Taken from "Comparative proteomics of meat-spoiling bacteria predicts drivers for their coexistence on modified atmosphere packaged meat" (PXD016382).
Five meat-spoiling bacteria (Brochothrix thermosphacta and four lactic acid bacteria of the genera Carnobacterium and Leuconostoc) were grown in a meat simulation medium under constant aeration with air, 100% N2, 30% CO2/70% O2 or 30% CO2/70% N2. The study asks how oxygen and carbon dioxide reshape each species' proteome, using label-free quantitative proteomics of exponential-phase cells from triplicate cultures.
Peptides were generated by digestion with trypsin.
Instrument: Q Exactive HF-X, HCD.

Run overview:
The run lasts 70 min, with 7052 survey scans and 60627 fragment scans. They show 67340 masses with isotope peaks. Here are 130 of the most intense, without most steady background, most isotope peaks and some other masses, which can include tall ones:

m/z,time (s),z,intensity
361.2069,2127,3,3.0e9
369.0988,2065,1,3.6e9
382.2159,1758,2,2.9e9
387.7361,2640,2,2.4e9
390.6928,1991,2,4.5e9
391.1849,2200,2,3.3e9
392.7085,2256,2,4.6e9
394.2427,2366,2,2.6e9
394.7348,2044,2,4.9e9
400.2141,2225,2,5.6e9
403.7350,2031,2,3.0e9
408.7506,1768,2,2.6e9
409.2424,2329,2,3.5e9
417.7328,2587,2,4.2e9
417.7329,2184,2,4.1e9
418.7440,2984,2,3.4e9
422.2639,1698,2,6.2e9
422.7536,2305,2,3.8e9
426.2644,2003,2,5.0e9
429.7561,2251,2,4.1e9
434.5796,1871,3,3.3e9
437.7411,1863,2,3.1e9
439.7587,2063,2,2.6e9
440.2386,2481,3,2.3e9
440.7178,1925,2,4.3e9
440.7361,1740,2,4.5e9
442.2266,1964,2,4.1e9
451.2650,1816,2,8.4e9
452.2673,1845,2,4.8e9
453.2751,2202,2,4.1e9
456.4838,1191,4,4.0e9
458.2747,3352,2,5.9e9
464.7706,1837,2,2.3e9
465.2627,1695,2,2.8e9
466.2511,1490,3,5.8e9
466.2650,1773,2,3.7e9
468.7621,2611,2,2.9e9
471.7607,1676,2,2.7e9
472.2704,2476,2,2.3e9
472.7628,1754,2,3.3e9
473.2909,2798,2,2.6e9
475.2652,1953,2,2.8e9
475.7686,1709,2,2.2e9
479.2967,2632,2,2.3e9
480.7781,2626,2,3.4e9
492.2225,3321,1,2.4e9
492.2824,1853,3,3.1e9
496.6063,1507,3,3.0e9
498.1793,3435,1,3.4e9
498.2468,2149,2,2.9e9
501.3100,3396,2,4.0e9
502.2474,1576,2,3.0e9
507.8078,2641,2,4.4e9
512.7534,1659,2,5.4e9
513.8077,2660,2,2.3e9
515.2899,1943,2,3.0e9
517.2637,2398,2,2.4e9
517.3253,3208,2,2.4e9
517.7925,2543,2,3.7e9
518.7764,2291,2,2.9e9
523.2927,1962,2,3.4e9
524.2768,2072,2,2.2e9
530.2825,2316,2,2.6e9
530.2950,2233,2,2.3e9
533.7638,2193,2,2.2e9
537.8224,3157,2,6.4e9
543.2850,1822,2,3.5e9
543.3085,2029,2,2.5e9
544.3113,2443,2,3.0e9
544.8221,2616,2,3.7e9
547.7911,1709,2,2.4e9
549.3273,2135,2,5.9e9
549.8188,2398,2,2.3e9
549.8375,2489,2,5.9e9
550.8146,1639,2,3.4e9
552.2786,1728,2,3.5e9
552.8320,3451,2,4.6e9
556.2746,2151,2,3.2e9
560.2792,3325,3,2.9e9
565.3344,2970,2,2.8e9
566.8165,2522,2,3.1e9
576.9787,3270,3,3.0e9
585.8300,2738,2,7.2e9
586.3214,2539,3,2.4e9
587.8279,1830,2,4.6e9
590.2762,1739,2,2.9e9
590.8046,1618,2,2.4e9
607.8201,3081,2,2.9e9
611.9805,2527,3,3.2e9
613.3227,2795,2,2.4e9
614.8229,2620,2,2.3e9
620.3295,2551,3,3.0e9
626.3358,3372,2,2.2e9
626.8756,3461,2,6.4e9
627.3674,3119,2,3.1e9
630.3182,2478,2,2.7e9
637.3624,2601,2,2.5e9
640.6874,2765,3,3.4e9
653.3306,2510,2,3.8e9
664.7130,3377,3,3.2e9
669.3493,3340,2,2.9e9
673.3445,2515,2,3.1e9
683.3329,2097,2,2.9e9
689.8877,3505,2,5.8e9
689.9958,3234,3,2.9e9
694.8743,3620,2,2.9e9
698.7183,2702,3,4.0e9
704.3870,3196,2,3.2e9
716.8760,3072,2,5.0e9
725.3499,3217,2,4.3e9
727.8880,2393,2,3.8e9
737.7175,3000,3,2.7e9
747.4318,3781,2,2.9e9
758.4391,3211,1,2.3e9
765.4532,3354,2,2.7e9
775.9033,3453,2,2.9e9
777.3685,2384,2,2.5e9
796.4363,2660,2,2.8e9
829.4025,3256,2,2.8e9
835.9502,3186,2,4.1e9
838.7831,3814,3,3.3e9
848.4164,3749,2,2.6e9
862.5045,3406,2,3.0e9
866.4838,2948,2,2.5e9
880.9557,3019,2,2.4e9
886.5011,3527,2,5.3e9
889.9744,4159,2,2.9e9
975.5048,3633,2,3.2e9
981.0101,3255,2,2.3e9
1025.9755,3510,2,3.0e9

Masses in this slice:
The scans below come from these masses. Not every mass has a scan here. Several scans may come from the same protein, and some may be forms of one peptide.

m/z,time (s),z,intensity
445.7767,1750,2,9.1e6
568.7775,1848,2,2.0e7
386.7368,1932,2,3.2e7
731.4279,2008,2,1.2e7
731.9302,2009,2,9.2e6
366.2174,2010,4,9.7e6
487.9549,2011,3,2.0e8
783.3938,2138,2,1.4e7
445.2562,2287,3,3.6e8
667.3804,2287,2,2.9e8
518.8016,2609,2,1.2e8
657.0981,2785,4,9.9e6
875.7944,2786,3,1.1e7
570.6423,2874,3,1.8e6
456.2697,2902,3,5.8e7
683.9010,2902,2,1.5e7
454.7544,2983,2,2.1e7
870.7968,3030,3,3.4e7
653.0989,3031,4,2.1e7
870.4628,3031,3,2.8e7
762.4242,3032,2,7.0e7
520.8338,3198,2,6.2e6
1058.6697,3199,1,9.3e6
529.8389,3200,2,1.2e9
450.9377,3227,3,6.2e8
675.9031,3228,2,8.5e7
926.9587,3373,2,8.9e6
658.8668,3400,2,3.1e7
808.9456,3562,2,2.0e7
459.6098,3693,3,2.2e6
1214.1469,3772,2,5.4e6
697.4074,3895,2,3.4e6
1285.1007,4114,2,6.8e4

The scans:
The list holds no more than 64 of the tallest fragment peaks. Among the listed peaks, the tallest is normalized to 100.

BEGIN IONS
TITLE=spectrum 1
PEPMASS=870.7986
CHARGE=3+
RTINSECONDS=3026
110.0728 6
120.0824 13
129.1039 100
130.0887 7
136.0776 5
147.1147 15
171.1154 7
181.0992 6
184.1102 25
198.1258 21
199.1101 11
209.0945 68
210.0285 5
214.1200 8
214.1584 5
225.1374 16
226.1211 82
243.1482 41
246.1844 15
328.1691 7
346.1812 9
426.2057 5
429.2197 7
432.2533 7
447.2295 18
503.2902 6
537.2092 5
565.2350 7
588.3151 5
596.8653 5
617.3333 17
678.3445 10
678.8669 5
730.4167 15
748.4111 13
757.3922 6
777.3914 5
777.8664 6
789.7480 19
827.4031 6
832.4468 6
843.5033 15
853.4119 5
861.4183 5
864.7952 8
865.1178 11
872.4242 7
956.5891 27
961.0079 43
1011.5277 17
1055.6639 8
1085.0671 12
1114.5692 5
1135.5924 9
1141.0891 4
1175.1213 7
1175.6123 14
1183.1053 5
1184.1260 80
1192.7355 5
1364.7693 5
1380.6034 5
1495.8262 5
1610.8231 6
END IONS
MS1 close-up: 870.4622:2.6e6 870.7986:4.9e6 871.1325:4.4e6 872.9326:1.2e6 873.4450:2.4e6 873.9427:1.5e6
Assigned peaks:
147.1147,y1
246.1844,y2
432.2533,y4
503.2902,y5
617.3333,y6
730.4167,y7
843.5033,y8
956.5891,y9
1055.6639,y10
596.8653,y11^2
1364.7693,y13
1495.8262,y14
748.4111,y14^2
1610.8231,y15
961.0079,y18^2
1011.5277,y19^2
1085.0671,y20^2
1135.5924,y21^2
757.3922,y21^3
1184.1260,y22^2
789.7480,y22^3
832.4468,y23^3
243.1482,b2
588.3151,b5
1114.5692,b10
777.8664,b14^2
827.4031,b15^2
129.1039,y1-H2O
130.0887,y1-NH3
1175.1213,y22-H2O^2
1175.6123,y22-NH3^2
225.1374,b2-H2O
226.1211,b2-NH3
864.7952,precursor-NH3^3
171.1154,int. PT-CO
181.0992,int. PT-H2O
199.1101,int. PT
214.1200,int. NV
328.1691,int. PTF-H2O
346.1812,int. PTF
426.2057,int. PNVD
447.2295,int. PTFT
110.0728,immonium H
120.0824,immonium F
Peptide: NKPTFTPNVDMGDHVIIINAGEVK isolated at M+1 (99%)
Source protein: Large ribosomal subunit protein uL13 (rplM, A0A9Q3SY02)

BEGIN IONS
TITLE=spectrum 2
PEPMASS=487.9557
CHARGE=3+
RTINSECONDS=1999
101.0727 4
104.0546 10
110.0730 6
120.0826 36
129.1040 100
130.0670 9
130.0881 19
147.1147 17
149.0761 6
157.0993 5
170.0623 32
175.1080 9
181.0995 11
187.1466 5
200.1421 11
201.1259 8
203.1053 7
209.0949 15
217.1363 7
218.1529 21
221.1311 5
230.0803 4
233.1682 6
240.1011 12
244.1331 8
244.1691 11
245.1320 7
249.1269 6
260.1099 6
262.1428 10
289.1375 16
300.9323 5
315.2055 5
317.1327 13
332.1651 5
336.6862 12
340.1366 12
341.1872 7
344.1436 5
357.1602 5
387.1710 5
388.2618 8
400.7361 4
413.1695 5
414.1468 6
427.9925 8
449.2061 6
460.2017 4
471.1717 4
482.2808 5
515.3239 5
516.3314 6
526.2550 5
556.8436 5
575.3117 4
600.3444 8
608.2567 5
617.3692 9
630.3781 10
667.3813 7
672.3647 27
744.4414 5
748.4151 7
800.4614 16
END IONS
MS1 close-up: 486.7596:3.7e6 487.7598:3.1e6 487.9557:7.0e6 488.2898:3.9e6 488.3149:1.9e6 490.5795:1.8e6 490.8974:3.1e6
Assigned peaks:
147.1147,y1
800.4614,y7
400.7361,y7^2
556.8436,y10^2
630.3781,y11^2
203.1053,b2
129.1040,y1-H2O
130.0881,y1-NH3
332.1651,b3-H2O
175.1080,a2
482.2808,precursor-NH3^3
120.0826,immonium F
Peptide: TTFLAKPGEIEKK (90%)
Source protein: Large ribosomal subunit protein uL13 (rplM, A0A9Q3SY02)

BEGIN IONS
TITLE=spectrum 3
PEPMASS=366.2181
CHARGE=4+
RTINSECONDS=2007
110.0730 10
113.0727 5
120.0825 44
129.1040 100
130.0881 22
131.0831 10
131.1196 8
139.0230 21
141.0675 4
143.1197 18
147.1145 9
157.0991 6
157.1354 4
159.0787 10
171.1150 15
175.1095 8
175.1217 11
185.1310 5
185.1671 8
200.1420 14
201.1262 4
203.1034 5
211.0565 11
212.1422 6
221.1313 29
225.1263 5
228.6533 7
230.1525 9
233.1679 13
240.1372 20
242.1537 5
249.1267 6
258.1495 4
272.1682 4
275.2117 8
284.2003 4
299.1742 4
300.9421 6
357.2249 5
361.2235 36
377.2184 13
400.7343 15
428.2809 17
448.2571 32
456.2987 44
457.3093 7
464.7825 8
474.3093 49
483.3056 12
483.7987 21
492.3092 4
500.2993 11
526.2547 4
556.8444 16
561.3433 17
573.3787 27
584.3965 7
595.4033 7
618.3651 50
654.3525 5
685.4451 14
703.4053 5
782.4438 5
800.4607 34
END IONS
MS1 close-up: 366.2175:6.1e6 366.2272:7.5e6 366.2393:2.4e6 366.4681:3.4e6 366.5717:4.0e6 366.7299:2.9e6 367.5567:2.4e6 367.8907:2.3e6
The same neutral mass as scan 2, at another charge and at about the same time. Recurring here: scan 2's b2, y1, y7, y7^2 and y10^2.
Assigned peaks:
147.1145,y1
275.2117,y2
703.4053,y6
800.4607,y7
400.7343,y7^2
464.7825,y8^2
500.2993,y9^2
556.8444,y10^2
203.1034,b2
129.1040,y1-H2O
130.0881,y1-NH3
782.4438,y7-H2O
175.1095,a2
120.0825,immonium F
Peptide: TTFLAKPGEIEKK (99%)
Source protein: Large ribosomal subunit protein uL13 (rplM, A0A9Q3SY02)

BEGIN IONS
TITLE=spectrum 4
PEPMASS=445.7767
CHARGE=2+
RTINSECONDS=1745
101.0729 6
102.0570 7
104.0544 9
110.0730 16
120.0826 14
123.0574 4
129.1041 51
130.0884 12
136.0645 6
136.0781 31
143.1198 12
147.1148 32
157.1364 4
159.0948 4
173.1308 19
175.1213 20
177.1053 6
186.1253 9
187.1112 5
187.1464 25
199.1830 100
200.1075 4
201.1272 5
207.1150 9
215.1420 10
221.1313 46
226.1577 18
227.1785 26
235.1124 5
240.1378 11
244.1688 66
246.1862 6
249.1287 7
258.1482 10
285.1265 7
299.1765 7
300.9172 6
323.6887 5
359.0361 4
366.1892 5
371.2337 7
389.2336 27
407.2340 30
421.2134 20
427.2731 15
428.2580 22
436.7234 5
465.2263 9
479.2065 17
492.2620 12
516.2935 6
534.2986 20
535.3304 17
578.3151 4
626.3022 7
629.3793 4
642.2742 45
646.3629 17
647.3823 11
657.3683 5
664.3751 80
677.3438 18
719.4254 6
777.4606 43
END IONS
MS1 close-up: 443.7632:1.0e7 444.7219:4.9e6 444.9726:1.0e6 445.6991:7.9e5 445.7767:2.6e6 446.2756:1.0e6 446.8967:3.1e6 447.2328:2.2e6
Assigned peaks:
147.1148,y1
244.1688,y2
407.2340,y3
535.3304,y4
664.3751,y5
777.4606,y6
389.2336,y6^2
227.1785,b2
647.3823,b5
129.1041,y1-H2O
130.0884,y1-NH3
226.1577,y2-H2O
646.3629,y5-H2O
323.6887,y5-H2O^2
629.3793,b5-H2O
199.1830,a2
240.1378,int. EK-H2O
258.1482,int. EK
371.2337,int. LEK
421.2134,int. EKY
534.2986,int. LEKY
102.0570,immonium E
136.0781,immonium Y
Peptide: LLEKYPK (99%)
Source protein: Tetratricopeptide repeat protein (KII88_07715, A0AB35G0Z8)

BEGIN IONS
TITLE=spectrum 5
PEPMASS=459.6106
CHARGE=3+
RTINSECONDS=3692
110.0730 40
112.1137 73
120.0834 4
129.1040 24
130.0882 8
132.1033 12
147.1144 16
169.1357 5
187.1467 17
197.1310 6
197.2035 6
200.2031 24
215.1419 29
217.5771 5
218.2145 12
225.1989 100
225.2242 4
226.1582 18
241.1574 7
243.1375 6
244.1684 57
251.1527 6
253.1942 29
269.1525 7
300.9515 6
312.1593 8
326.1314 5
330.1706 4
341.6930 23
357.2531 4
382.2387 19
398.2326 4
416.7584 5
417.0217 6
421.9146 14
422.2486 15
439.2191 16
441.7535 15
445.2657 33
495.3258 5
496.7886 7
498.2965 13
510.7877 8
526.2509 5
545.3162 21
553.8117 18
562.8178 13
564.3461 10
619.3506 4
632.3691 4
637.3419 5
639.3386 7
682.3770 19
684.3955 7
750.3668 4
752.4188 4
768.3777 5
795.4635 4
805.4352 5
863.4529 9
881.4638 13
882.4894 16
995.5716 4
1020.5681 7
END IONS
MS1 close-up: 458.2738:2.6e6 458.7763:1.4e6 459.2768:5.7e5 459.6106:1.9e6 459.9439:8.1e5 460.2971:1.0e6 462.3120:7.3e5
Assigned peaks:
147.1144,y1
244.1684,y2
357.2531,y3
545.3162,y5
682.3770,y6
341.6930,y6^2
795.4635,y7
398.2326,y7^2
882.4894,y8
441.7535,y8^2
995.5716,y9
498.2965,y9^2
562.8178,y10^2
253.1942,b2
382.2387,b3
495.3258,b4
416.7584,b7^2
445.2657,b8^2
1020.5681,b9
510.7877,b9^2
129.1040,y1-H2O
130.0882,y1-NH3
226.1582,y2-H2O
553.8117,y10-H2O^2
564.3461,b5-H2O
112.1137,a1
225.1989,a2
215.1419,int. LE-CO
243.1375,int. LE
251.1527,int. IH
312.1593,int. ELS-H2O
326.1314,int. HGM
330.1706,int. ELS
439.2191,int. IHGM
110.0730,immonium H
Peptide: (+26)-LLELSIHGMLPK (65%); alternatively something else (35%)
Source protein: Large ribosomal subunit protein uL13 (rplM, A0A9Q3SY02), if the peptide is right

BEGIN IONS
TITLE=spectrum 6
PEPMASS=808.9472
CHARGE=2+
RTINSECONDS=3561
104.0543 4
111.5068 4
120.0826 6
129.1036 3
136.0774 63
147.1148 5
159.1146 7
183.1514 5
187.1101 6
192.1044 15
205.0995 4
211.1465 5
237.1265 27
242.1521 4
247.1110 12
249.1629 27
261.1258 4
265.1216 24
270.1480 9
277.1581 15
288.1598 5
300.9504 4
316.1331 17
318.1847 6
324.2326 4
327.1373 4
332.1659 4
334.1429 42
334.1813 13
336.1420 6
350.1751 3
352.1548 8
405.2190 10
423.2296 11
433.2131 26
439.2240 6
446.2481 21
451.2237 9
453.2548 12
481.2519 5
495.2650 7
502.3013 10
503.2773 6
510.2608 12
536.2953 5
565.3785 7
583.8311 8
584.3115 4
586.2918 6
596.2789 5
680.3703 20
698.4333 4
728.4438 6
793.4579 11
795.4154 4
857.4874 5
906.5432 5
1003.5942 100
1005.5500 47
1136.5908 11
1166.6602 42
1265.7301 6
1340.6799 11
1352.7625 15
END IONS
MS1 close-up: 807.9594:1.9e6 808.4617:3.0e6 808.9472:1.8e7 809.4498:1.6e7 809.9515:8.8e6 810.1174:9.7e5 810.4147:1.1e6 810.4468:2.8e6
Assigned peaks:
147.1148,y1
439.2240,y3
510.2608,y4
680.3703,y6
793.4579,y7
906.5432,y8
1003.5942,y9
502.3013,y9^2
1166.6602,y10
583.8311,y10^2
1265.7301,y11
1352.7625,y12
265.1216,b2
352.1548,b3
451.2237,b4
129.1036,y1-H2O
247.1110,b2-H2O
334.1429,b3-H2O
433.2131,b4-H2O
596.2789,b5-H2O
237.1265,a2
423.2296,a4
159.1146,int. SV-CO
183.1514,int. PL-CO
187.1101,int. SV
211.1465,int. PL
242.1521,int. GLA
261.1258,int. YP
270.1480,int. TSV-H2O
288.1598,int. TSV
324.2326,int. PLL
332.1659,int. SVY-H2O
350.1751,int. SVY
405.2190,int. GLAY
565.3785,int. PLLGLA
136.0774,immonium Y
Peptide: YTSVYPLLGLAYEK (90%)
Source protein: Tetratricopeptide repeat protein (KII88_07715, A0AB35G0Z8)
Likely co-fragmented peptide: YLGFMPLNSVSNFK, charge 2, m/z 808.92; its peaks: b2 277.1581, b3 334.1813, b4 481.2519, y4 495.2650, y9 1005.5500, y10 1136.5908, y12 1340.6799

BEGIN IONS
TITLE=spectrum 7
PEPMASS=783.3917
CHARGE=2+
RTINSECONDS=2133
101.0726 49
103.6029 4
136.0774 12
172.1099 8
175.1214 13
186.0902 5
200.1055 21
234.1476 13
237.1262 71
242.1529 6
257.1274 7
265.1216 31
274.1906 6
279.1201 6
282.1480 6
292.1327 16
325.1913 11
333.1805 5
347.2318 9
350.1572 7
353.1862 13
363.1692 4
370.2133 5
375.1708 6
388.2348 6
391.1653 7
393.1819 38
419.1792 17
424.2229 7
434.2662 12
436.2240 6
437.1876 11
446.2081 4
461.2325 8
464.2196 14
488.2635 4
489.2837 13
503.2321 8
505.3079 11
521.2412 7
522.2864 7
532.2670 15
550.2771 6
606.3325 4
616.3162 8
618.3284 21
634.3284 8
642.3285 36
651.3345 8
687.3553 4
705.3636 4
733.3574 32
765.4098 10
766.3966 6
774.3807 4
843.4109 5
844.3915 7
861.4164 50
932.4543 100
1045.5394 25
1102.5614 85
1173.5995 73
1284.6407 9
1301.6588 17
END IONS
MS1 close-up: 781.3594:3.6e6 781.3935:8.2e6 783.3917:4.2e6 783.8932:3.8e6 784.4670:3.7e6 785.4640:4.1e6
Assigned peaks:
175.1214,y1
274.1906,y2
388.2348,y3
489.2837,y4
618.3284,y5
733.3574,y6
861.4164,y7
932.4543,y8
1045.5394,y9
1102.5614,y10
1173.5995,y11
1301.6588,y12
651.3345,y12^2
265.1216,b2
393.1819,b3
464.2196,b4
521.2412,b5
634.3284,b6
705.3636,b7
843.4109,y7-H2O
844.3915,y7-NH3
1284.6407,y12-NH3
642.3285,y12-H2O^2
375.1708,b3-H2O
446.2081,b4-H2O
503.2321,b5-H2O
616.3162,b6-H2O
687.3553,b7-H2O
237.1262,a2
436.2240,a4
606.3325,a6
774.3807,precursor-H2O^2
172.1099,int. QA-CO
200.1055,int. QA
242.1529,int. AGL
257.1274,int. QAG
292.1327,int. YQ
363.1692,int. YQA
370.2133,int. QAGL
101.0726,immonium Q
136.0774,immonium Y
Peptide: TYQAGLAQDETNVR (99%)
Source protein: Tetratricopeptide repeat protein (KII88_07715, A0AB35G0Z8)

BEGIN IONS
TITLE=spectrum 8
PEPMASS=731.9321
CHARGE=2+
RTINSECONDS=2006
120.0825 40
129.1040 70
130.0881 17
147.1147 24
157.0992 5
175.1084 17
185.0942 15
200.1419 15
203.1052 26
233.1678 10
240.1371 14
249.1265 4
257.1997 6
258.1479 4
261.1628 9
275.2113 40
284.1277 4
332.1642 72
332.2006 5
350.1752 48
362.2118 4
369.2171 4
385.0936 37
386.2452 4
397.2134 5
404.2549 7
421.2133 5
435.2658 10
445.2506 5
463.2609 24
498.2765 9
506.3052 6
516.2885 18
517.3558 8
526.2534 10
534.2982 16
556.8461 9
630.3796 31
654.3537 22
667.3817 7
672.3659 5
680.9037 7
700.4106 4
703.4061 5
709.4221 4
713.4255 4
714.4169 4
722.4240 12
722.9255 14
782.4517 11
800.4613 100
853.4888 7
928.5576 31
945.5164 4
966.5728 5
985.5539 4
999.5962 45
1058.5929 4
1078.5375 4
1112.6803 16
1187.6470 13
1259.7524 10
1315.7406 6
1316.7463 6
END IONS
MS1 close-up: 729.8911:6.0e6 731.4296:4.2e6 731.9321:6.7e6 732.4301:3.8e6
Assigned peaks:
147.1147,y1
275.2113,y2
404.2549,y3
703.4061,y6
800.4613,y7
928.5576,y8
999.5962,y9
1112.6803,y10
556.8461,y10^2
1259.7524,y11
630.3796,y11^2
680.9037,y12^2
203.1052,b2
350.1752,b3
463.2609,b4
534.2982,b5
945.5164,b9
1058.5929,b10
1187.6470,b11
1315.7406,b12
129.1040,y1-H2O
130.0881,y1-NH3
257.1997,y2-H2O
386.2452,y3-H2O
782.4517,y7-H2O
185.0942,b2-H2O
332.1642,b3-H2O
445.2506,b4-H2O
516.2885,b5-H2O
175.1084,a2
435.2658,a4
506.3052,a5
722.4240,precursor-H2O^2
200.1419,int. AK
233.1678,int. FL-CO
240.1371,int. EK-H2O
249.1265,int. TF
258.1479,int. EK
261.1628,int. FL
284.1277,int. PGE
332.2006,int. FLA
362.2118,int. TFL
397.2134,int. PGEI
526.2534,int. PGEIE
654.3537,int. PGEIEK
120.0825,immonium F
722.9255,precursor-H2O^2 iso1
1316.7463,b12 iso1
Peptide: TTFLAKPGEIEKK isolated at M+1 (99%)
Source protein: Large ribosomal subunit protein uL13 (rplM, A0A9Q3SY02)

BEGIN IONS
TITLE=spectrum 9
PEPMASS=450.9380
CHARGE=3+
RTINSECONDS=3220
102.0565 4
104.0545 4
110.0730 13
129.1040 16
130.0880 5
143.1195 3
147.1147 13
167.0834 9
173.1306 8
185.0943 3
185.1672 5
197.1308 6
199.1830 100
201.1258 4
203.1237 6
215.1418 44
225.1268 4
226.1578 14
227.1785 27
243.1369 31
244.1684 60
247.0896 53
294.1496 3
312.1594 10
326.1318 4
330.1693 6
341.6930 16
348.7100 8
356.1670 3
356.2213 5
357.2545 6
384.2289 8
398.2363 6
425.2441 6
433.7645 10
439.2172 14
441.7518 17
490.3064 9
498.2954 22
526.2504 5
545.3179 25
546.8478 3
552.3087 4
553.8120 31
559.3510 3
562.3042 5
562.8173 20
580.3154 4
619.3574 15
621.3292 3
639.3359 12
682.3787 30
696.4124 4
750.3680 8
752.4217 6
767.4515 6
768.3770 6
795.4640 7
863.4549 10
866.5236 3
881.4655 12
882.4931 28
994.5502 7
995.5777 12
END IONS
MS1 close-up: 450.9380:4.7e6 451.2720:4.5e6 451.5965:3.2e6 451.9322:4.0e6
Assigned peaks:
147.1147,y1
244.1684,y2
357.2545,y3
545.3179,y5
682.3787,y6
341.6930,y6^2
795.4640,y7
398.2363,y7^2
882.4931,y8
441.7518,y8^2
995.5777,y9
498.2954,y9^2
562.8173,y10^2
619.3574,y11^2
227.1785,b2
356.2213,b3
994.5502,b9
129.1040,y1-H2O
130.0880,y1-NH3
226.1578,y2-H2O
553.8120,y10-H2O^2
199.1830,a2
173.1306,int. LS-CO
201.1258,int. LS
215.1418,int. LE-CO
225.1268,int. LE-H2O
243.1369,int. LE
312.1594,int. ELS-H2O
326.1318,int. HGM
330.1693,int. ELS
439.2172,int. IHGM
102.0565,immonium E
104.0545,immonium M
110.0730,immonium H
Peptide: LLELSIHGMLPK (99%)
Source protein: Large ribosomal subunit protein uL13 (rplM, A0A9Q3SY02)

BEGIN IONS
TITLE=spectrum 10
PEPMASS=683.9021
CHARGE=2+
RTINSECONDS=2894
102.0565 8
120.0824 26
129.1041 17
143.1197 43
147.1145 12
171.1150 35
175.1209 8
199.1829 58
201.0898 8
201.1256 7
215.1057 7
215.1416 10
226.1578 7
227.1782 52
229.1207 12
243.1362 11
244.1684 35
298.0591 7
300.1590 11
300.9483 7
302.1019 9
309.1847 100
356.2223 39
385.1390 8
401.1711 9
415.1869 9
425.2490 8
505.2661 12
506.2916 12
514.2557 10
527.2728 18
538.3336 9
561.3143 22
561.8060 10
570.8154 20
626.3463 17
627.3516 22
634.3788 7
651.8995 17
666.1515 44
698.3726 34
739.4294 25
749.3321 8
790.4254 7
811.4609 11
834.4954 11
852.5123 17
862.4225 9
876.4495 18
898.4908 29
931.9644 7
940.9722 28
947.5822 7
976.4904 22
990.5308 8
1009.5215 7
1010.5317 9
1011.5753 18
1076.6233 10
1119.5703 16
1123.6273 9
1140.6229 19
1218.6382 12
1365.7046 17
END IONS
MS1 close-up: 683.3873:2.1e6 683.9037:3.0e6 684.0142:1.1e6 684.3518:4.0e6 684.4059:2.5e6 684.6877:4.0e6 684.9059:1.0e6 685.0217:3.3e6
Relative to scan 9, this peptide measures about 16.00 Da heavier. The peaks in common include scan 9's b2, b3, y1 and y2. Shifted by that mass: that scan's y5 to 561.3143, y6 to 698.3726, y7 to 811.4609, y8 to 898.4908, y9 to 1011.5753.
Assigned peaks:
147.1145,y1
244.1684,y2
561.3143,y5
698.3726,y6
811.4609,y7
898.4908,y8
1011.5753,y9
506.2916,y9^2
1140.6229,y10
570.8154,y10^2
627.3516,y11^2
227.1782,b2
356.2223,b3
1123.6273,b10
129.1041,y1-H2O
226.1578,y2-H2O
634.3788,y6-CH4SO
834.4954,y8-CH4SO
947.5822,y9-CH4SO
1076.6233,y10-CH4SO
561.8060,y10-H2O^2
538.3336,b5-H2O
199.1829,a2
651.8995,precursor-CH4SO^2
102.0565,immonium E
Peptide: LLELSIHGM(ox)LPK (99%)
Source protein: Large ribosomal subunit protein uL13 (rplM, A0A9Q3SY02)
Likely co-fragmented peptide: VDADLIIVGAHSR, charge 2, m/z 683.39; its peaks: y1 175.1209, b2 215.1057, b4 401.1711, b5 514.2557, y5 527.2728, y6 626.3463, y7 739.4294, y8 852.5123

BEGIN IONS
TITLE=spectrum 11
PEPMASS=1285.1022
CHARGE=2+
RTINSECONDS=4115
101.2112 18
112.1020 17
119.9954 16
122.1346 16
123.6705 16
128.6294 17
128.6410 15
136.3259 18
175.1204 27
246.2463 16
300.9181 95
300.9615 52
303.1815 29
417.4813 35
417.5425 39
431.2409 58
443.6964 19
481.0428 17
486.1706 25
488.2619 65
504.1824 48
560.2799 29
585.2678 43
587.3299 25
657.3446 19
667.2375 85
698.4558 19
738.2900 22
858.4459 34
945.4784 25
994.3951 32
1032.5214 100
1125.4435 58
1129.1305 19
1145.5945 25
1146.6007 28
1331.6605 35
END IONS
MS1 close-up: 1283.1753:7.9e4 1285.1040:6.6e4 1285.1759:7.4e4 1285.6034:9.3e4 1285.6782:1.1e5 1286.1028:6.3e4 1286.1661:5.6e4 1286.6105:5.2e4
Assigned peaks:
175.1204,y1
303.1815,y2
431.2409,y4
560.2799,y5
858.4459,y8
945.4784,y9
1032.5214,y10
1145.5945,y11
1331.6605,y13
504.1824,b4
667.2375,b5
738.2900,b6
994.3951,b8
1125.4435,b9
486.1706,b4-H2O
1146.6007,y11 iso1
Peptide: (fo)-METNYAQQMLDALSSGQLEGAQR (85%); alternatively something else (15%)
Source protein: Tetratricopeptide repeat protein (KII88_07715, A0AB35G0Z8)

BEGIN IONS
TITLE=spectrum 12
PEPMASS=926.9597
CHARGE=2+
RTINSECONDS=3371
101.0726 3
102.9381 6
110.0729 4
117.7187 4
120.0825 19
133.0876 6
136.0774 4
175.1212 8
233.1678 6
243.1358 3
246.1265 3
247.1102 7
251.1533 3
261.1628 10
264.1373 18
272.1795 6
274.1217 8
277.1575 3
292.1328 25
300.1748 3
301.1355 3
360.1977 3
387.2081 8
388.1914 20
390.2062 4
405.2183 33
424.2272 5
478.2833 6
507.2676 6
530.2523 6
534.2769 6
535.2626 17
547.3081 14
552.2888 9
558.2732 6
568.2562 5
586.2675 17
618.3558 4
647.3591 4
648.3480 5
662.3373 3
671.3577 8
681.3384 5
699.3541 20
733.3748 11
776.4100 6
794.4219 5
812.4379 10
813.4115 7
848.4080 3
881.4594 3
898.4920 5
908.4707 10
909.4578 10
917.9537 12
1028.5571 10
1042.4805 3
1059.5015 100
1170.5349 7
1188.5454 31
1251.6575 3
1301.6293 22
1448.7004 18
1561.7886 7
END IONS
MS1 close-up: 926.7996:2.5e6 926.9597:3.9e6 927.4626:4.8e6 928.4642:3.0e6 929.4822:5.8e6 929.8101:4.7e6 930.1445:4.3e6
Assigned peaks:
175.1212,y1
547.3081,y4
662.3373,y5
733.3748,y6
848.4080,y7
1059.5015,y9
530.2523,y9^2
1188.5454,y10
1301.6293,y11
1448.7004,y12
1561.7886,y13
292.1328,b2
405.2183,b3
552.2888,b4
794.4219,b6
1042.4805,y9-NH3
1170.5349,y10-H2O
586.2675,y10-NH3^2
274.1217,b2-H2O
387.2081,b3-H2O
388.1914,b3-NH3
534.2769,b4-H2O
535.2626,b4-NH3
647.3591,b5-H2O
648.3480,b5-NH3
776.4100,b6-H2O
101.0726,a1
264.1373,a2
917.9537,precursor-H2O^2
233.1678,int. LF-CO
243.1358,int. LE
261.1628,int. LF
277.1575,int. YL
390.2062,int. FLE
424.2272,int. YLF
120.0825,immonium F
136.0774,immonium Y
Peptide: QYLFLEPNDADMQIR (99%)
Source protein: Tetratricopeptide repeat protein (KII88_07715, A0AB35G0Z8)

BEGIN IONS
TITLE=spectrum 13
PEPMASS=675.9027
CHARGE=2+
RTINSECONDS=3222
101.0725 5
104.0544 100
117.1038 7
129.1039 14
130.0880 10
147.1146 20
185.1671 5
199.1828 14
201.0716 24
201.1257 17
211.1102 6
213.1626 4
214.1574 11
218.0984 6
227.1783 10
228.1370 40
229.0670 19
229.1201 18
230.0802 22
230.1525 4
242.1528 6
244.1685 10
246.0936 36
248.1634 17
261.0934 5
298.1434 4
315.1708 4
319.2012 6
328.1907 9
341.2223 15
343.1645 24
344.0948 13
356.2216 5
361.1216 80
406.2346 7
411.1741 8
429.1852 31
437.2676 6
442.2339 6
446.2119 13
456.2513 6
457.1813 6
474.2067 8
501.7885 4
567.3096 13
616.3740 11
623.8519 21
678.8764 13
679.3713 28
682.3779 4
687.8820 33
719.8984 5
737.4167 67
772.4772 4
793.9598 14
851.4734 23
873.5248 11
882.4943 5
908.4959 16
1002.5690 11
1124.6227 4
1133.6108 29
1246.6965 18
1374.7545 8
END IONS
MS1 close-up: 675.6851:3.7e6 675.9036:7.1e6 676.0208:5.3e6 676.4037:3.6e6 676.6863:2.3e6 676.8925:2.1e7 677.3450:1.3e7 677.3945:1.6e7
The same neutral mass as scan 9, in a different charge state and at about the same time. Recurring here: that scan's b2, b3, y1, y2, y6 and y8.
Assigned peaks:
147.1146,y1
244.1685,y2
682.3779,y6
882.4943,y8
1124.6227,y10
227.1783,b2
356.2216,b3
129.1039,y1-H2O
130.0880,y1-NH3
199.1828,a2
104.0544,immonium M
Peptide: LLELSIHGMLPK (99%)
Source protein: Large ribosomal subunit protein uL13 (rplM, A0A9Q3SY02)

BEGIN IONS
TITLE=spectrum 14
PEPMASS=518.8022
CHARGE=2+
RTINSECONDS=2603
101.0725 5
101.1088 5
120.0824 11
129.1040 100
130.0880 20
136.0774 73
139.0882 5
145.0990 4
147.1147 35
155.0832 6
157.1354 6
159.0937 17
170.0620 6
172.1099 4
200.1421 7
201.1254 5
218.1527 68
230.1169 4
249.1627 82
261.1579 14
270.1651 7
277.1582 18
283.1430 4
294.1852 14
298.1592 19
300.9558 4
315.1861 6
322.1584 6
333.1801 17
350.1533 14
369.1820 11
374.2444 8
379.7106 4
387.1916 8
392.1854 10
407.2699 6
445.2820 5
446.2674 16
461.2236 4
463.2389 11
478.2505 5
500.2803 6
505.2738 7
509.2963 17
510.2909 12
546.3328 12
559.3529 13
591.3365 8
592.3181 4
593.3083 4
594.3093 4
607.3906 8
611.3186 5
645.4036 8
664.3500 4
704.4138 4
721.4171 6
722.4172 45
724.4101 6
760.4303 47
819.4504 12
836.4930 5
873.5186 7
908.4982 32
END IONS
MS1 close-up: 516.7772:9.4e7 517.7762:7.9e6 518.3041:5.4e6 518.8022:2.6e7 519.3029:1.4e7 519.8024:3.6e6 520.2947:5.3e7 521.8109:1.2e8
Assigned peaks:
147.1147,y1
218.1527,y2
333.1801,y3
446.2674,y4
559.3529,y5
722.4172,y6
908.4982,y7
315.1861,b2
478.2505,b3
591.3365,b4
819.4504,b6
129.1040,y1-H2O
130.0880,y1-NH3
200.1421,y2-H2O
201.1254,y2-NH3
298.1592,b2-NH3
461.2236,b3-NH3
101.1088,a1
510.2909,precursor-NH3^2
322.1584,int. WY-CO
350.1533,int. WY
463.2389,int. WYI
505.2738,int. YIID
136.0774,immonium Y
159.0937,immonium W
Peptide: KWYIIDAK (99%)
Source protein: Large ribosomal subunit protein uL13 (rplM, A0A9Q3SY02)
Likely co-fragmented peptide: YIDVTALNK, charge 2, m/z 518.79; its peaks: y2 261.1579, b2 277.1582, y3 374.2444, b3 392.1854, y4 445.2820, y5 546.3328, y6 645.4036, y7 760.4303, y8 873.5186

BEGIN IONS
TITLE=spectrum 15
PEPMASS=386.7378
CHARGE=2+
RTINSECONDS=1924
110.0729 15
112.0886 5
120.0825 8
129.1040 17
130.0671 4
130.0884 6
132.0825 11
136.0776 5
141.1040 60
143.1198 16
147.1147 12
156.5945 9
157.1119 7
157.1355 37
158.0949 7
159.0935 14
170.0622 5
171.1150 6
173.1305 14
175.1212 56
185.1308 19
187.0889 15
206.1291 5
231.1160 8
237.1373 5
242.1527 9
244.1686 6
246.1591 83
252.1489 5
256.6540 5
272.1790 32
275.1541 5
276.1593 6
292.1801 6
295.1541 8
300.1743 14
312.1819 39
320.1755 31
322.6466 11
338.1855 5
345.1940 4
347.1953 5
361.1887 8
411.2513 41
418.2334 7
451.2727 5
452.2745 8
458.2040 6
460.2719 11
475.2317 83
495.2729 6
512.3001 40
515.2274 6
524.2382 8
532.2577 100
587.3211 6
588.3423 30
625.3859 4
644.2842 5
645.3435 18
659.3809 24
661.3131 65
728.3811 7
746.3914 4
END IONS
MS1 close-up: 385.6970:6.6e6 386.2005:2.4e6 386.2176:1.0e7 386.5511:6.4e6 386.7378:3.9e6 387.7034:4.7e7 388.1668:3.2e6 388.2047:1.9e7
Assigned peaks:
147.1147,y1
276.1593,y2
347.1953,y3
418.2334,y4
588.3423,y6
659.3809,y7
185.1308,b2
242.1527,b3
129.1040,y1-H2O
130.0884,y1-NH3
157.1355,a2
Peptide: LAGLAAEK (90%)
Source protein: Tetratricopeptide repeat protein (KII88_07715, A0AB35G0Z8)
Likely co-fragmented peptide: RYPDLTVHR, charge 3, m/z 386.22; its peaks: y1 175.1212, y2 312.1819, b2 320.1755, y3 411.2513, y4 512.3001, b4 532.2577, y5 625.3859, b5 645.3435, b6 746.3914

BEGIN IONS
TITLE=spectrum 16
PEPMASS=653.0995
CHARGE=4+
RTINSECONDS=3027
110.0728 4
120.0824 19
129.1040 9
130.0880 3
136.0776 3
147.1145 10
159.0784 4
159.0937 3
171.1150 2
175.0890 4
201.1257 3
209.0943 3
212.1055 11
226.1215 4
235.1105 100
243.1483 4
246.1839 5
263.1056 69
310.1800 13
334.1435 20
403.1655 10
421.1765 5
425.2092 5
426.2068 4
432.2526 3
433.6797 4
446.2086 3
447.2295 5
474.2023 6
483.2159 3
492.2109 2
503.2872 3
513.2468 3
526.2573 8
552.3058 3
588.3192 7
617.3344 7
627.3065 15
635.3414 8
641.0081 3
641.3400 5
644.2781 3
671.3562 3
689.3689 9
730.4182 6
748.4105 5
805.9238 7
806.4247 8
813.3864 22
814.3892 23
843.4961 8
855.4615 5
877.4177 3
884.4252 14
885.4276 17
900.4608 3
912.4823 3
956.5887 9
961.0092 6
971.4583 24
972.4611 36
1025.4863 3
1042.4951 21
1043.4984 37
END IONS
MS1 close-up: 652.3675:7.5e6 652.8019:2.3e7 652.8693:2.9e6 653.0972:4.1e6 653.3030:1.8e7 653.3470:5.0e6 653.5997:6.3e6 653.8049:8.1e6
Assigned peaks:
147.1145,y1
246.1839,y2
432.2526,y4
503.2872,y5
617.3344,y6
730.4182,y7
843.4961,y8
956.5887,y9
748.4105,y14^2
805.9238,y15^2
855.4615,y16^2
912.4823,y17^2
961.0092,y18^2
641.0081,y18^3
243.1483,b2
588.3192,b5
689.3689,b6
900.4608,b8
129.1040,y1-H2O
130.0880,y1-NH3
226.1215,b2-NH3
671.3562,b6-H2O
426.2068,int. PNVD
447.2295,int. PTFT
110.0728,immonium H
120.0824,immonium F
641.3400,y18^3 iso1
806.4247,y15^2 iso1
Peptide: NKPTFTPNVDMGDHVIIINAGEVK (99%)
Source protein: Large ribosomal subunit protein uL13 (rplM, A0A9Q3SY02)
Likely co-fragmented peptide: DFASAWTTDYK, charge 2, m/z 652.80; its peaks: b2 263.1056, y2 310.1800, b3 334.1435, b4 421.1765, y3 425.2092, y4 526.2573, y5 627.3065, y6 813.3864, y7 884.4252, y8 971.4583, y9 1042.4951

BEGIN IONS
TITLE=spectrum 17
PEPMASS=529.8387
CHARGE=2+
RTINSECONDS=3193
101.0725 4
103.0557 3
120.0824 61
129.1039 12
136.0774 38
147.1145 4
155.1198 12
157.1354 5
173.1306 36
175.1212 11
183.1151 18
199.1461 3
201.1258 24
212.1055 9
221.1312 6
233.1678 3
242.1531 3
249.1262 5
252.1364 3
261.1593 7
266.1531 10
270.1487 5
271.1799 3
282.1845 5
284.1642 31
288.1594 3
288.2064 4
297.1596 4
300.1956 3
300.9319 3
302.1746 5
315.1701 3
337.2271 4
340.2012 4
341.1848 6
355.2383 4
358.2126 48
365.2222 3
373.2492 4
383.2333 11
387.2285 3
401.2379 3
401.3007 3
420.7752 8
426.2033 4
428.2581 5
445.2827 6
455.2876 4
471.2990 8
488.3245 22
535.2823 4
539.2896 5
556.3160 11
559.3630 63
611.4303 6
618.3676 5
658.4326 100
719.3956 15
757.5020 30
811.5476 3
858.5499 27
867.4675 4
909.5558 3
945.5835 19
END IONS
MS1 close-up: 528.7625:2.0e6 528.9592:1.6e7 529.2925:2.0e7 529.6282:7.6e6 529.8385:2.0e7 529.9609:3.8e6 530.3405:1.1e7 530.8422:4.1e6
Assigned peaks:
175.1212,y1
288.2064,y2
488.3245,y4
559.3630,y5
658.4326,y6
757.5020,y7
858.5499,y8
945.5835,y9
201.1258,b2
302.1746,b3
271.1799,y2-NH3
471.2990,y4-NH3
420.7752,y8-H2O^2
183.1151,b2-H2O
284.1642,b3-H2O
383.2333,b4-H2O
173.1306,a2
199.1461,int. VV
270.1487,int. STV-H2O
282.1845,int. TVV-H2O
288.1594,int. STV
300.1956,int. TVV
387.2285,int. STVV
Peptide: LSTVVASILR (99%)
Source protein: Large ribosomal subunit protein uL13 (rplM, A0A9Q3SY02)

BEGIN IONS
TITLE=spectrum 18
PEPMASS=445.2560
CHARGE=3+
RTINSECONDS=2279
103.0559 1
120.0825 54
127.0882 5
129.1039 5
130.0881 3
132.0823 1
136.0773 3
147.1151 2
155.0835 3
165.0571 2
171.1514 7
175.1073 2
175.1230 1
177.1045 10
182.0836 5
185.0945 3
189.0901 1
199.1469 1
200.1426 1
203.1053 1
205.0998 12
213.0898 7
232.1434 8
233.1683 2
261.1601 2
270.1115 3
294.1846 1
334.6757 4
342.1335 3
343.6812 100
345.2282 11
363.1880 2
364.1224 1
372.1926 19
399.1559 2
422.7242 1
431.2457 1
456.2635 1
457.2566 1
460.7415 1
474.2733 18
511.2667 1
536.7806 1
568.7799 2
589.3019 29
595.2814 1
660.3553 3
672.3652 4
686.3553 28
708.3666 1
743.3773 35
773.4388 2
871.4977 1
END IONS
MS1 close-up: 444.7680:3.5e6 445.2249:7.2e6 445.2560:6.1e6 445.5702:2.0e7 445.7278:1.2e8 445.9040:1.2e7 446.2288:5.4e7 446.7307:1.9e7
Relative to scan 3, the neutral mass is about 128.10 Da lighter. Recurring here: scan 3's b2 and y1. Moved by the same mass: scan 3's y7 to 672.3652 (y6 here).
Assigned peaks:
147.1151,y1
672.3652,y6
871.4977,y8
203.1053,b2
129.1039,y1-H2O
130.0881,y1-NH3
185.0945,b2-H2O
175.1073,a2
120.0825,immonium F
Peptide: TTFLAKPGEIEK (90%)
Source protein: Large ribosomal subunit protein uL13 (rplM, A0A9Q3SY02)

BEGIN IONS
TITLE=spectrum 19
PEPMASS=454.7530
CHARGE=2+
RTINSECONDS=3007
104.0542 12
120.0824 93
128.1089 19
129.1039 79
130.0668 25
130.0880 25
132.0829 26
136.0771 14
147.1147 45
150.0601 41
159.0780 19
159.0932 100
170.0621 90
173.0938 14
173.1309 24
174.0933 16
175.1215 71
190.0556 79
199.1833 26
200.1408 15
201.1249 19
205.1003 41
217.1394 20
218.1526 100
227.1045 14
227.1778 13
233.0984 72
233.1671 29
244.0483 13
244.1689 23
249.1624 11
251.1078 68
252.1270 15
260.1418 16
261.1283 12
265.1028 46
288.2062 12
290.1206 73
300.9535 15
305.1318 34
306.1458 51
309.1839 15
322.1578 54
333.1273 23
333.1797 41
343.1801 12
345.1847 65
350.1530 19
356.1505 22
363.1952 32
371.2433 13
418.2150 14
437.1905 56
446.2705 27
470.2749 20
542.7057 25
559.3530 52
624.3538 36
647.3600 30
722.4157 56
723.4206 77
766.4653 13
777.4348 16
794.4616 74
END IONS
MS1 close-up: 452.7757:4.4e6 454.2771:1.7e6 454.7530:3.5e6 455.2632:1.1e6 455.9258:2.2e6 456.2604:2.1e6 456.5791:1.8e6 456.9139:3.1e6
Compared with scan 14, this peptide measures about 128.10 Da lighter. Shared peaks include that scan's y1, y2, y3, y4, y5 and y6. Shifted by that mass: that scan's b3 to 350.1530 (b2 here).
Assigned peaks:
147.1147,y1
218.1526,y2
333.1797,y3
446.2705,y4
559.3530,y5
722.4157,y6
350.1530,b2
129.1039,y1-H2O
130.0880,y1-NH3
200.1408,y2-H2O
201.1249,y2-NH3
322.1578,a2
136.0771,immonium Y
159.0932,immonium W
Peptide: WYIIDAK (99%)
Source protein: Large ribosomal subunit protein uL13 (rplM, A0A9Q3SY02)

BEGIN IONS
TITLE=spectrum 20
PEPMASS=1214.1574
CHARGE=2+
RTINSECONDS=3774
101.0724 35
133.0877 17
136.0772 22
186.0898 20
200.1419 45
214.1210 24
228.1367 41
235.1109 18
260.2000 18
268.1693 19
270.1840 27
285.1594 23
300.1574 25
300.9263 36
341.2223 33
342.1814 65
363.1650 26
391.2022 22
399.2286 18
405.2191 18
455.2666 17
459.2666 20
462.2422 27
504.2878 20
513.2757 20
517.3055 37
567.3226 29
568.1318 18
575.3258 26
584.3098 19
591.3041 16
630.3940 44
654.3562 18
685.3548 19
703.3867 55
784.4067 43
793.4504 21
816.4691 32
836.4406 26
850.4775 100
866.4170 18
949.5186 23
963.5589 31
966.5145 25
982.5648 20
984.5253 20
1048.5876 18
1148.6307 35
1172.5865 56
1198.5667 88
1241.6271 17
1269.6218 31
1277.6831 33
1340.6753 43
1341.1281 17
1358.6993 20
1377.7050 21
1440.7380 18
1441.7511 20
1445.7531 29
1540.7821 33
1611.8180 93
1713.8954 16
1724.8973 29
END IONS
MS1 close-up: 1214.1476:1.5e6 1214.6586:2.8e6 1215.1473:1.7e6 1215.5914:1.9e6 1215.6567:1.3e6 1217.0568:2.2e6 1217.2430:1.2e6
Assigned peaks:
260.2000,y2
517.3055,y4
630.3940,y5
793.4504,y6
850.4775,y7
963.5589,y8
1148.6307,y10
1277.6831,y11
1440.7380,y12
1611.8180,y14
1724.8973,y15
270.1840,b3
341.2223,b4
504.2878,b5
575.3258,b6
703.3867,b7
816.4691,b8
228.1367,int. GVA
285.1594,int. IGN
391.2022,int. GVAY
405.2191,int. VAYA
101.0724,immonium Q
136.0772,immonium Y
1441.7511,y12 iso1
Peptide: IGVAYAQIGNYENAIGYLEQIK (90%)
Source protein: Tetratricopeptide repeat protein (KII88_07715, A0AB35G0Z8)

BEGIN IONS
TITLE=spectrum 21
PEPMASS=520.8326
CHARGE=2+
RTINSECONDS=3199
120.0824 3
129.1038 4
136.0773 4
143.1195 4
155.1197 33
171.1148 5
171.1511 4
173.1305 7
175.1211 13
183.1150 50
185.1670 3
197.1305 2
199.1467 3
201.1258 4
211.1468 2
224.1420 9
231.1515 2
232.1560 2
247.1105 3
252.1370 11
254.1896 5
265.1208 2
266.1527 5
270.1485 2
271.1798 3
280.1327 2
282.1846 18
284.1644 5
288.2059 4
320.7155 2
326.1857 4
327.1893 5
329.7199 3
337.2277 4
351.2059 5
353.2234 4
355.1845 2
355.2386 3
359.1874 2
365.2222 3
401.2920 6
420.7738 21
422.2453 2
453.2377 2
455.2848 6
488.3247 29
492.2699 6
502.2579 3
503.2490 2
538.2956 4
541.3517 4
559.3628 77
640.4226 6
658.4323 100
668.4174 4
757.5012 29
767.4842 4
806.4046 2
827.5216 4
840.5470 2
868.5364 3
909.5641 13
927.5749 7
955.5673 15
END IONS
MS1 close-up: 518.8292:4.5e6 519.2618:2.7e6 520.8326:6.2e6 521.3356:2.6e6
Compared with scan 17, the neutral mass is about 18.01 Da lighter. Shared peaks include that scan's b2, y1, y2, y4, y5, y6 and y7. Shifted by that mass: scan 17's b3 to 284.1644, y8 to 840.5470, y9 to 927.5749.
Assigned peaks:
175.1211,y1
288.2059,y2
401.2920,y3
488.3247,y4
559.3628,y5
658.4323,y6
329.7199,y6^2
757.5012,y7
840.5470,y8
420.7738,y8^2
927.5749,y9
201.1258,b2
284.1644,b3
271.1798,y2-NH3
541.3517,y5-H2O
640.4226,y6-H2O
320.7155,y6-H2O^2
909.5641,y9-H2O
455.2848,y9-H2O^2
183.1150,b2-H2O
266.1527,b3-H2O
365.2222,b4-H2O
173.1305,a2
143.1195,int. VA-CO
171.1148,int. VA
171.1511,int. VV-CO
199.1467,int. VV
252.1370,int. ST(-h2o)V-H2O
270.1485,int. ST(-h2o)V
282.1846,int. T(-h2o)VV
353.2234,int. T(-h2o)VVA
Peptide: LST(-h2o)VVASILR (85%); alternatively something else (15%)
Source protein: Large ribosomal subunit protein uL13 (rplM, A0A9Q3SY02)

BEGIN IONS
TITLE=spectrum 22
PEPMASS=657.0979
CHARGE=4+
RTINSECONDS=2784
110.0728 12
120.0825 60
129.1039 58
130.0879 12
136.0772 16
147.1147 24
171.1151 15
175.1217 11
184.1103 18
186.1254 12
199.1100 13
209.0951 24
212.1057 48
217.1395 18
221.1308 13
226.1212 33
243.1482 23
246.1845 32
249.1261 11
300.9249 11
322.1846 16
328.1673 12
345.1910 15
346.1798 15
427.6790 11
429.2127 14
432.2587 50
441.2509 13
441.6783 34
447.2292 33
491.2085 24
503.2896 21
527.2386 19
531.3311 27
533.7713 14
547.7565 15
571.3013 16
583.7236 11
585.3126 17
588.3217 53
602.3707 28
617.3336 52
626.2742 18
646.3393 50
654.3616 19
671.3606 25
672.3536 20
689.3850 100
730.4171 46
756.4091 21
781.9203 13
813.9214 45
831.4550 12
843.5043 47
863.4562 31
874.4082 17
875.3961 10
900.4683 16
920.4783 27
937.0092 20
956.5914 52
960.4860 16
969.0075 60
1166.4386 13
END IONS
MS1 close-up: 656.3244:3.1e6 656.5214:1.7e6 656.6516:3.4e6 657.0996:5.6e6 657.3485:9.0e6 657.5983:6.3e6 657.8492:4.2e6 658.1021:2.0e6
Relative to scan 16, this peptide measures about 15.99 Da heavier. Recurring here: that scan's b8, y1, y2, y5, y6, y7, y8 and y9. Shifted by that mass, divided by the ion's charge: that scan's y14^2 to 756.4091, y15^2 to 813.9214, y16^2 to 863.4562, y17^2 to 920.4783, y18^2 to 969.0075.
Assigned peaks:
147.1147,y1
246.1845,y2
503.2896,y5
617.3336,y6
730.4171,y7
843.5043,y8
956.5914,y9
756.4091,y14^2
813.9214,y15^2
863.4562,y16^2
920.4783,y17^2
969.0075,y18^2
646.3393,y18^3
243.1482,b2
441.2509,b4
221.1308,b4^2
588.3217,b5
345.1910,b6^2
900.4683,b8
129.1039,y1-H2O
130.0879,y1-NH3
781.9203,y15-CH4SO^2
831.4550,y16-CH4SO^2
937.0092,y18-CH4SO^2
960.4860,y18-NH3^2
226.1212,b2-NH3
671.3606,b6-H2O
171.1151,int. PT-CO
184.1103,int. PN-CO
199.1100,int. PT
212.1057,int. PN
249.1261,int. TF
328.1673,int. PTF-H2O
346.1798,int. PTF
447.2292,int. PTFT
110.0728,immonium H
120.0825,immonium F
Peptide: NKPTFTPNVDM(ox)GDHVIIINAGEVK (99%)
Source protein: Large ribosomal subunit protein uL13 (rplM, A0A9Q3SY02)

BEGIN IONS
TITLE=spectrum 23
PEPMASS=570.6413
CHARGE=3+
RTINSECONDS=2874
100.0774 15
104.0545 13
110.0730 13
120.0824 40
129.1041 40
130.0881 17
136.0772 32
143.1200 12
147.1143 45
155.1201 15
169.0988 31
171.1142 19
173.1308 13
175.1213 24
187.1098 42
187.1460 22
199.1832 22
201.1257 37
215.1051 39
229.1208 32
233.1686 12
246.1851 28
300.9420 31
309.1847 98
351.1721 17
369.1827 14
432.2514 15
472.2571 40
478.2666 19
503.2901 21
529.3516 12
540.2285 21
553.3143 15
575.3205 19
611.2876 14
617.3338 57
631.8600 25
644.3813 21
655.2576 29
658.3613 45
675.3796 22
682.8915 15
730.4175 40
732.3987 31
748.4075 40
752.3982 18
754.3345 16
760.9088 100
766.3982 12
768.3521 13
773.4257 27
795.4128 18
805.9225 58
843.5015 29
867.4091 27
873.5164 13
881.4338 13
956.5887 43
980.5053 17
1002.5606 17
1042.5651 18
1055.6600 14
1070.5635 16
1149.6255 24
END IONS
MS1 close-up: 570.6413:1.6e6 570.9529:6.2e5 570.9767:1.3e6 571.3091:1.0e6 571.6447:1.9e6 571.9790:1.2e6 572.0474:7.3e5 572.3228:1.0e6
Relative to scan 16, this peptide measures about 899.47 Da lighter. Recurring here: that scan's y4, y5, y6, y7, y8, y9, y14^2 and y15^2.
Assigned peaks:
147.1143,y1
246.1851,y2
432.2514,y4
503.2901,y5
617.3338,y6
730.4175,y7
843.5015,y8
956.5887,y9
1055.6600,y10
682.8915,y13^2
748.4075,y14^2
805.9225,y15^2
215.1051,b2
655.2576,b6
754.3345,b7
867.4091,b8
980.5053,b9
129.1041,y1-H2O
130.0881,y1-NH3
187.1098,a2
104.0545,immonium M
110.0730,immonium H
Peptide: VDMGDHVIIINAGEVK (99%)
Source protein: Large ribosomal subunit protein uL13 (rplM, A0A9Q3SY02)

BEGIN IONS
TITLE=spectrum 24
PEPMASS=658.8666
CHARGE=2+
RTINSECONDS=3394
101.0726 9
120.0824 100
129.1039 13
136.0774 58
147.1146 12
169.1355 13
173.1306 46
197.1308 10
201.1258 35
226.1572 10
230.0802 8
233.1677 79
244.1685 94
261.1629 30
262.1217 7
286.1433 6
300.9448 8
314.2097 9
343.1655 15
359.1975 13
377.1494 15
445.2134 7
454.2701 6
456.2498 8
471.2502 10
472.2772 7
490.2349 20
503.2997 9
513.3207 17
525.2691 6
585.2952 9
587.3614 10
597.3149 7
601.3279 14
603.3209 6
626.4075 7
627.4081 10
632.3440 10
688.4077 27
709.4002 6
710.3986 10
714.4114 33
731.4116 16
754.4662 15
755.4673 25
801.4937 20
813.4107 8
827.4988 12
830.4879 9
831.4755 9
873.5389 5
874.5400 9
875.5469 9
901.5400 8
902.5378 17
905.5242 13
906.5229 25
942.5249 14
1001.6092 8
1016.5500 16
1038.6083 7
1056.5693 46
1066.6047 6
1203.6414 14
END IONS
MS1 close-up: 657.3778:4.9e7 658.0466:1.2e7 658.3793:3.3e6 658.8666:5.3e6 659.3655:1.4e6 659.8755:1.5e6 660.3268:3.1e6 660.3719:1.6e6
Assigned peaks:
147.1146,y1
244.1685,y2
359.1975,y3
472.2772,y4
601.3279,y5
714.4114,y6
827.4988,y7
942.5249,y8
1056.5693,y9
1203.6414,y10
261.1629,b2
490.2349,b4
603.3209,b5
129.1039,y1-H2O
226.1572,y2-H2O
454.2701,y4-H2O
233.1677,a2
230.0802,int. ND
262.1217,int. FN
343.1655,int. NDI
377.1494,int. FND
456.2498,int. NDIL
471.2502,int. DILE
120.0824,immonium F
Peptide: IFNDILEIDPK (99%)
Source protein: Tetratricopeptide repeat protein (KII88_07715, A0AB35G0Z8)

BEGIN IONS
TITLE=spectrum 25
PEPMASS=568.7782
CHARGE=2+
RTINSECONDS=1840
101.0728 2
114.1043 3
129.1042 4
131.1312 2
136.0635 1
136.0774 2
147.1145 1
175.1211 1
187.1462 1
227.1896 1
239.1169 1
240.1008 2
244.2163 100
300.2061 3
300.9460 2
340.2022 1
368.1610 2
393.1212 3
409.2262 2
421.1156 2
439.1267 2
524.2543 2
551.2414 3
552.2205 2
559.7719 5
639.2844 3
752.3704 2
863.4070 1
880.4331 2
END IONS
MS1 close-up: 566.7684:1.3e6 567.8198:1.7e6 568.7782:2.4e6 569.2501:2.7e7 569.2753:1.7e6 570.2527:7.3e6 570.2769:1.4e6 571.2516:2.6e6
Assigned peaks:
175.1211,y1
409.2262,y3
524.2543,y4
639.2844,y5
752.3704,y6
880.4331,y7
863.4070,y7-NH3
239.1169,b2-H2O
240.1008,b2-NH3
368.1610,b3-NH3
101.0728,a1
559.7719,precursor-H2O^2
136.0774,immonium Y
Peptide: QQQLDDAYR (99%)
Source protein: Tetratricopeptide repeat protein (KII88_07715, A0AB35G0Z8)

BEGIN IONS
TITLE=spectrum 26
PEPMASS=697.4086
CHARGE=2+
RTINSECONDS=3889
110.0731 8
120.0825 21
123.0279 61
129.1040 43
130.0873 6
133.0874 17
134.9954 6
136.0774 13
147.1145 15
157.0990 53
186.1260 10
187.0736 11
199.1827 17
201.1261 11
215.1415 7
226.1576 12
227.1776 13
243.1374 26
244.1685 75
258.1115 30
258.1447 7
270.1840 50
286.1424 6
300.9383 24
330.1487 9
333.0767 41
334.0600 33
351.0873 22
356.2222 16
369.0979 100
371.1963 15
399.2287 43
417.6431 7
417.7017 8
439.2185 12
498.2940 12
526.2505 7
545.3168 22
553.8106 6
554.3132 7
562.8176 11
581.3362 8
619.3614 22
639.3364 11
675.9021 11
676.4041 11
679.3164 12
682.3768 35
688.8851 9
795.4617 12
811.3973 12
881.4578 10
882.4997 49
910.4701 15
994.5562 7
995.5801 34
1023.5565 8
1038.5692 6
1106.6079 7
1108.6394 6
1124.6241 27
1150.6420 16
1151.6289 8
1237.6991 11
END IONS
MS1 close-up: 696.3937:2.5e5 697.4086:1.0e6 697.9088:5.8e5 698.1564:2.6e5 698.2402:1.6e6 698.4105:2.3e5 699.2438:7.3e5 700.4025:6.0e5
Compared with scan 9, the neutral mass is about 43.01 Da heavier. The peaks in common include scan 9's y5, y6, y7, y8, y9, y9^2, y10^2 and y11^2. Shifted by that mass: scan 9's b2 to 270.1840, b3 to 399.2287.
Assigned peaks:
147.1145,y1
244.1685,y2
545.3168,y5
682.3768,y6
795.4617,y7
882.4997,y8
995.5801,y9
498.2940,y9^2
1124.6241,y10
562.8176,y10^2
619.3614,y11^2
157.0990,b1
270.1840,b2
399.2287,b3
1150.6420,b10
130.0873,y1-NH3
226.1576,y2-H2O
1106.6079,y10-H2O
553.8106,y10-H2O^2
581.3362,b5-H2O
129.1040,a1
688.8851,precursor-NH3^2
201.1261,int. LS
215.1415,int. LE-CO
243.1374,int. LE
356.2222,int. LEL
439.2185,int. IHGM
110.0731,immonium H
554.3132,y10-H2O^2 iso1
Peptide: (carb)-LLELSIHGMLPK (85%); alternatively something else (15%)
Source protein: Large ribosomal subunit protein uL13 (rplM, A0A9Q3SY02)

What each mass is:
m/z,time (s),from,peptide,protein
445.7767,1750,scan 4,LLEKYPK,Tetratricopeptide repeat protein (A0AB35G0Z8)
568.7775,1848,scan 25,QQQLDDAYR,Tetratricopeptide repeat protein (A0AB35G0Z8)
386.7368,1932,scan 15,LAGLAAEK,Tetratricopeptide repeat protein (A0AB35G0Z8)
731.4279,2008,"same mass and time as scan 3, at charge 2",TTFLAKPGEIEKK,rplM
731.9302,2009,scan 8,TTFLAKPGEIEKK isolated at M+1,rplM
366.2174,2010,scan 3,TTFLAKPGEIEKK,rplM
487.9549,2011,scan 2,TTFLAKPGEIEKK,rplM
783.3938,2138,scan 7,TYQAGLAQDETNVR,Tetratricopeptide repeat protein (A0AB35G0Z8)
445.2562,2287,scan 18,TTFLAKPGEIEK,rplM
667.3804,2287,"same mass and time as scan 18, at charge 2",TTFLAKPGEIEK,rplM
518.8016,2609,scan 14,KWYIIDAK,rplM
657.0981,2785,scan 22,NKPTFTPNVDM(ox)GDHVIIINAGEVK,rplM
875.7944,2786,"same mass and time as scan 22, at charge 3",NKPTFTPNVDM(ox)GDHVIIINAGEVK,rplM
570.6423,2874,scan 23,VDMGDHVIIINAGEVK,rplM
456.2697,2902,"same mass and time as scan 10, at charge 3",LLELSIHGM(ox)LPK,rplM
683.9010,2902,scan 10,LLELSIHGM(ox)LPK,rplM
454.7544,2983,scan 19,WYIIDAK,rplM
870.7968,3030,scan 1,NKPTFTPNVDMGDHVIIINAGEVK isolated at M+1,rplM
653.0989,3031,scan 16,NKPTFTPNVDMGDHVIIINAGEVK,rplM
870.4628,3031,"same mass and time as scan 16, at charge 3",NKPTFTPNVDMGDHVIIINAGEVK,rplM
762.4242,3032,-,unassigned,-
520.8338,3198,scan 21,LST(-h2o)VVASILR,rplM
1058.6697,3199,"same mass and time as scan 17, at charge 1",LSTVVASILR,rplM
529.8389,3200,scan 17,LSTVVASILR,rplM
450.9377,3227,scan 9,LLELSIHGMLPK,rplM
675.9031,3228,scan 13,LLELSIHGMLPK,rplM
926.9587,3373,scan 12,QYLFLEPNDADMQIR,Tetratricopeptide repeat protein (A0AB35G0Z8)
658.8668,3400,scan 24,IFNDILEIDPK,Tetratricopeptide repeat protein (A0AB35G0Z8)
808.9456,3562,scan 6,YTSVYPLLGLAYEK,Tetratricopeptide repeat protein (A0AB35G0Z8)
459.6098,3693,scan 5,(+26)-LLELSIHGMLPK (uncertain),"rplM, if the peptide is right"
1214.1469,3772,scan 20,IGVAYAQIGNYENAIGYLEQIK,Tetratricopeptide repeat protein (A0AB35G0Z8)
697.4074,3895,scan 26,(carb)-LLELSIHGMLPK,rplM
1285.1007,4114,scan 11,(fo)-METNYAQQMLDALSSGQLEGAQR,Tetratricopeptide repeat protein (A0AB35G0Z8)

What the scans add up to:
- Scans 1, 2, 3, 8, 9, 10, 13, 14, 16, 17, 18, 19, 21, 22, 23 and 26: 8 peptides of Large ribosomal subunit protein uL13 (rplM, A0A9Q3SY02). These scans cover residues 3-22, 29-38, 41-64 and 101-112 of its 147 residues. Scan 5 may belong here too.
- Scans 4, 6, 7, 11, 12, 15, 20, 24 and 25: 9 peptides of Tetratricopeptide repeat protein (KII88_07715, A0AB35G0Z8). These scans cover residues 1-23, 60-66, 179-200, 228-275, 279-286 and 401-415 of its 421 residues.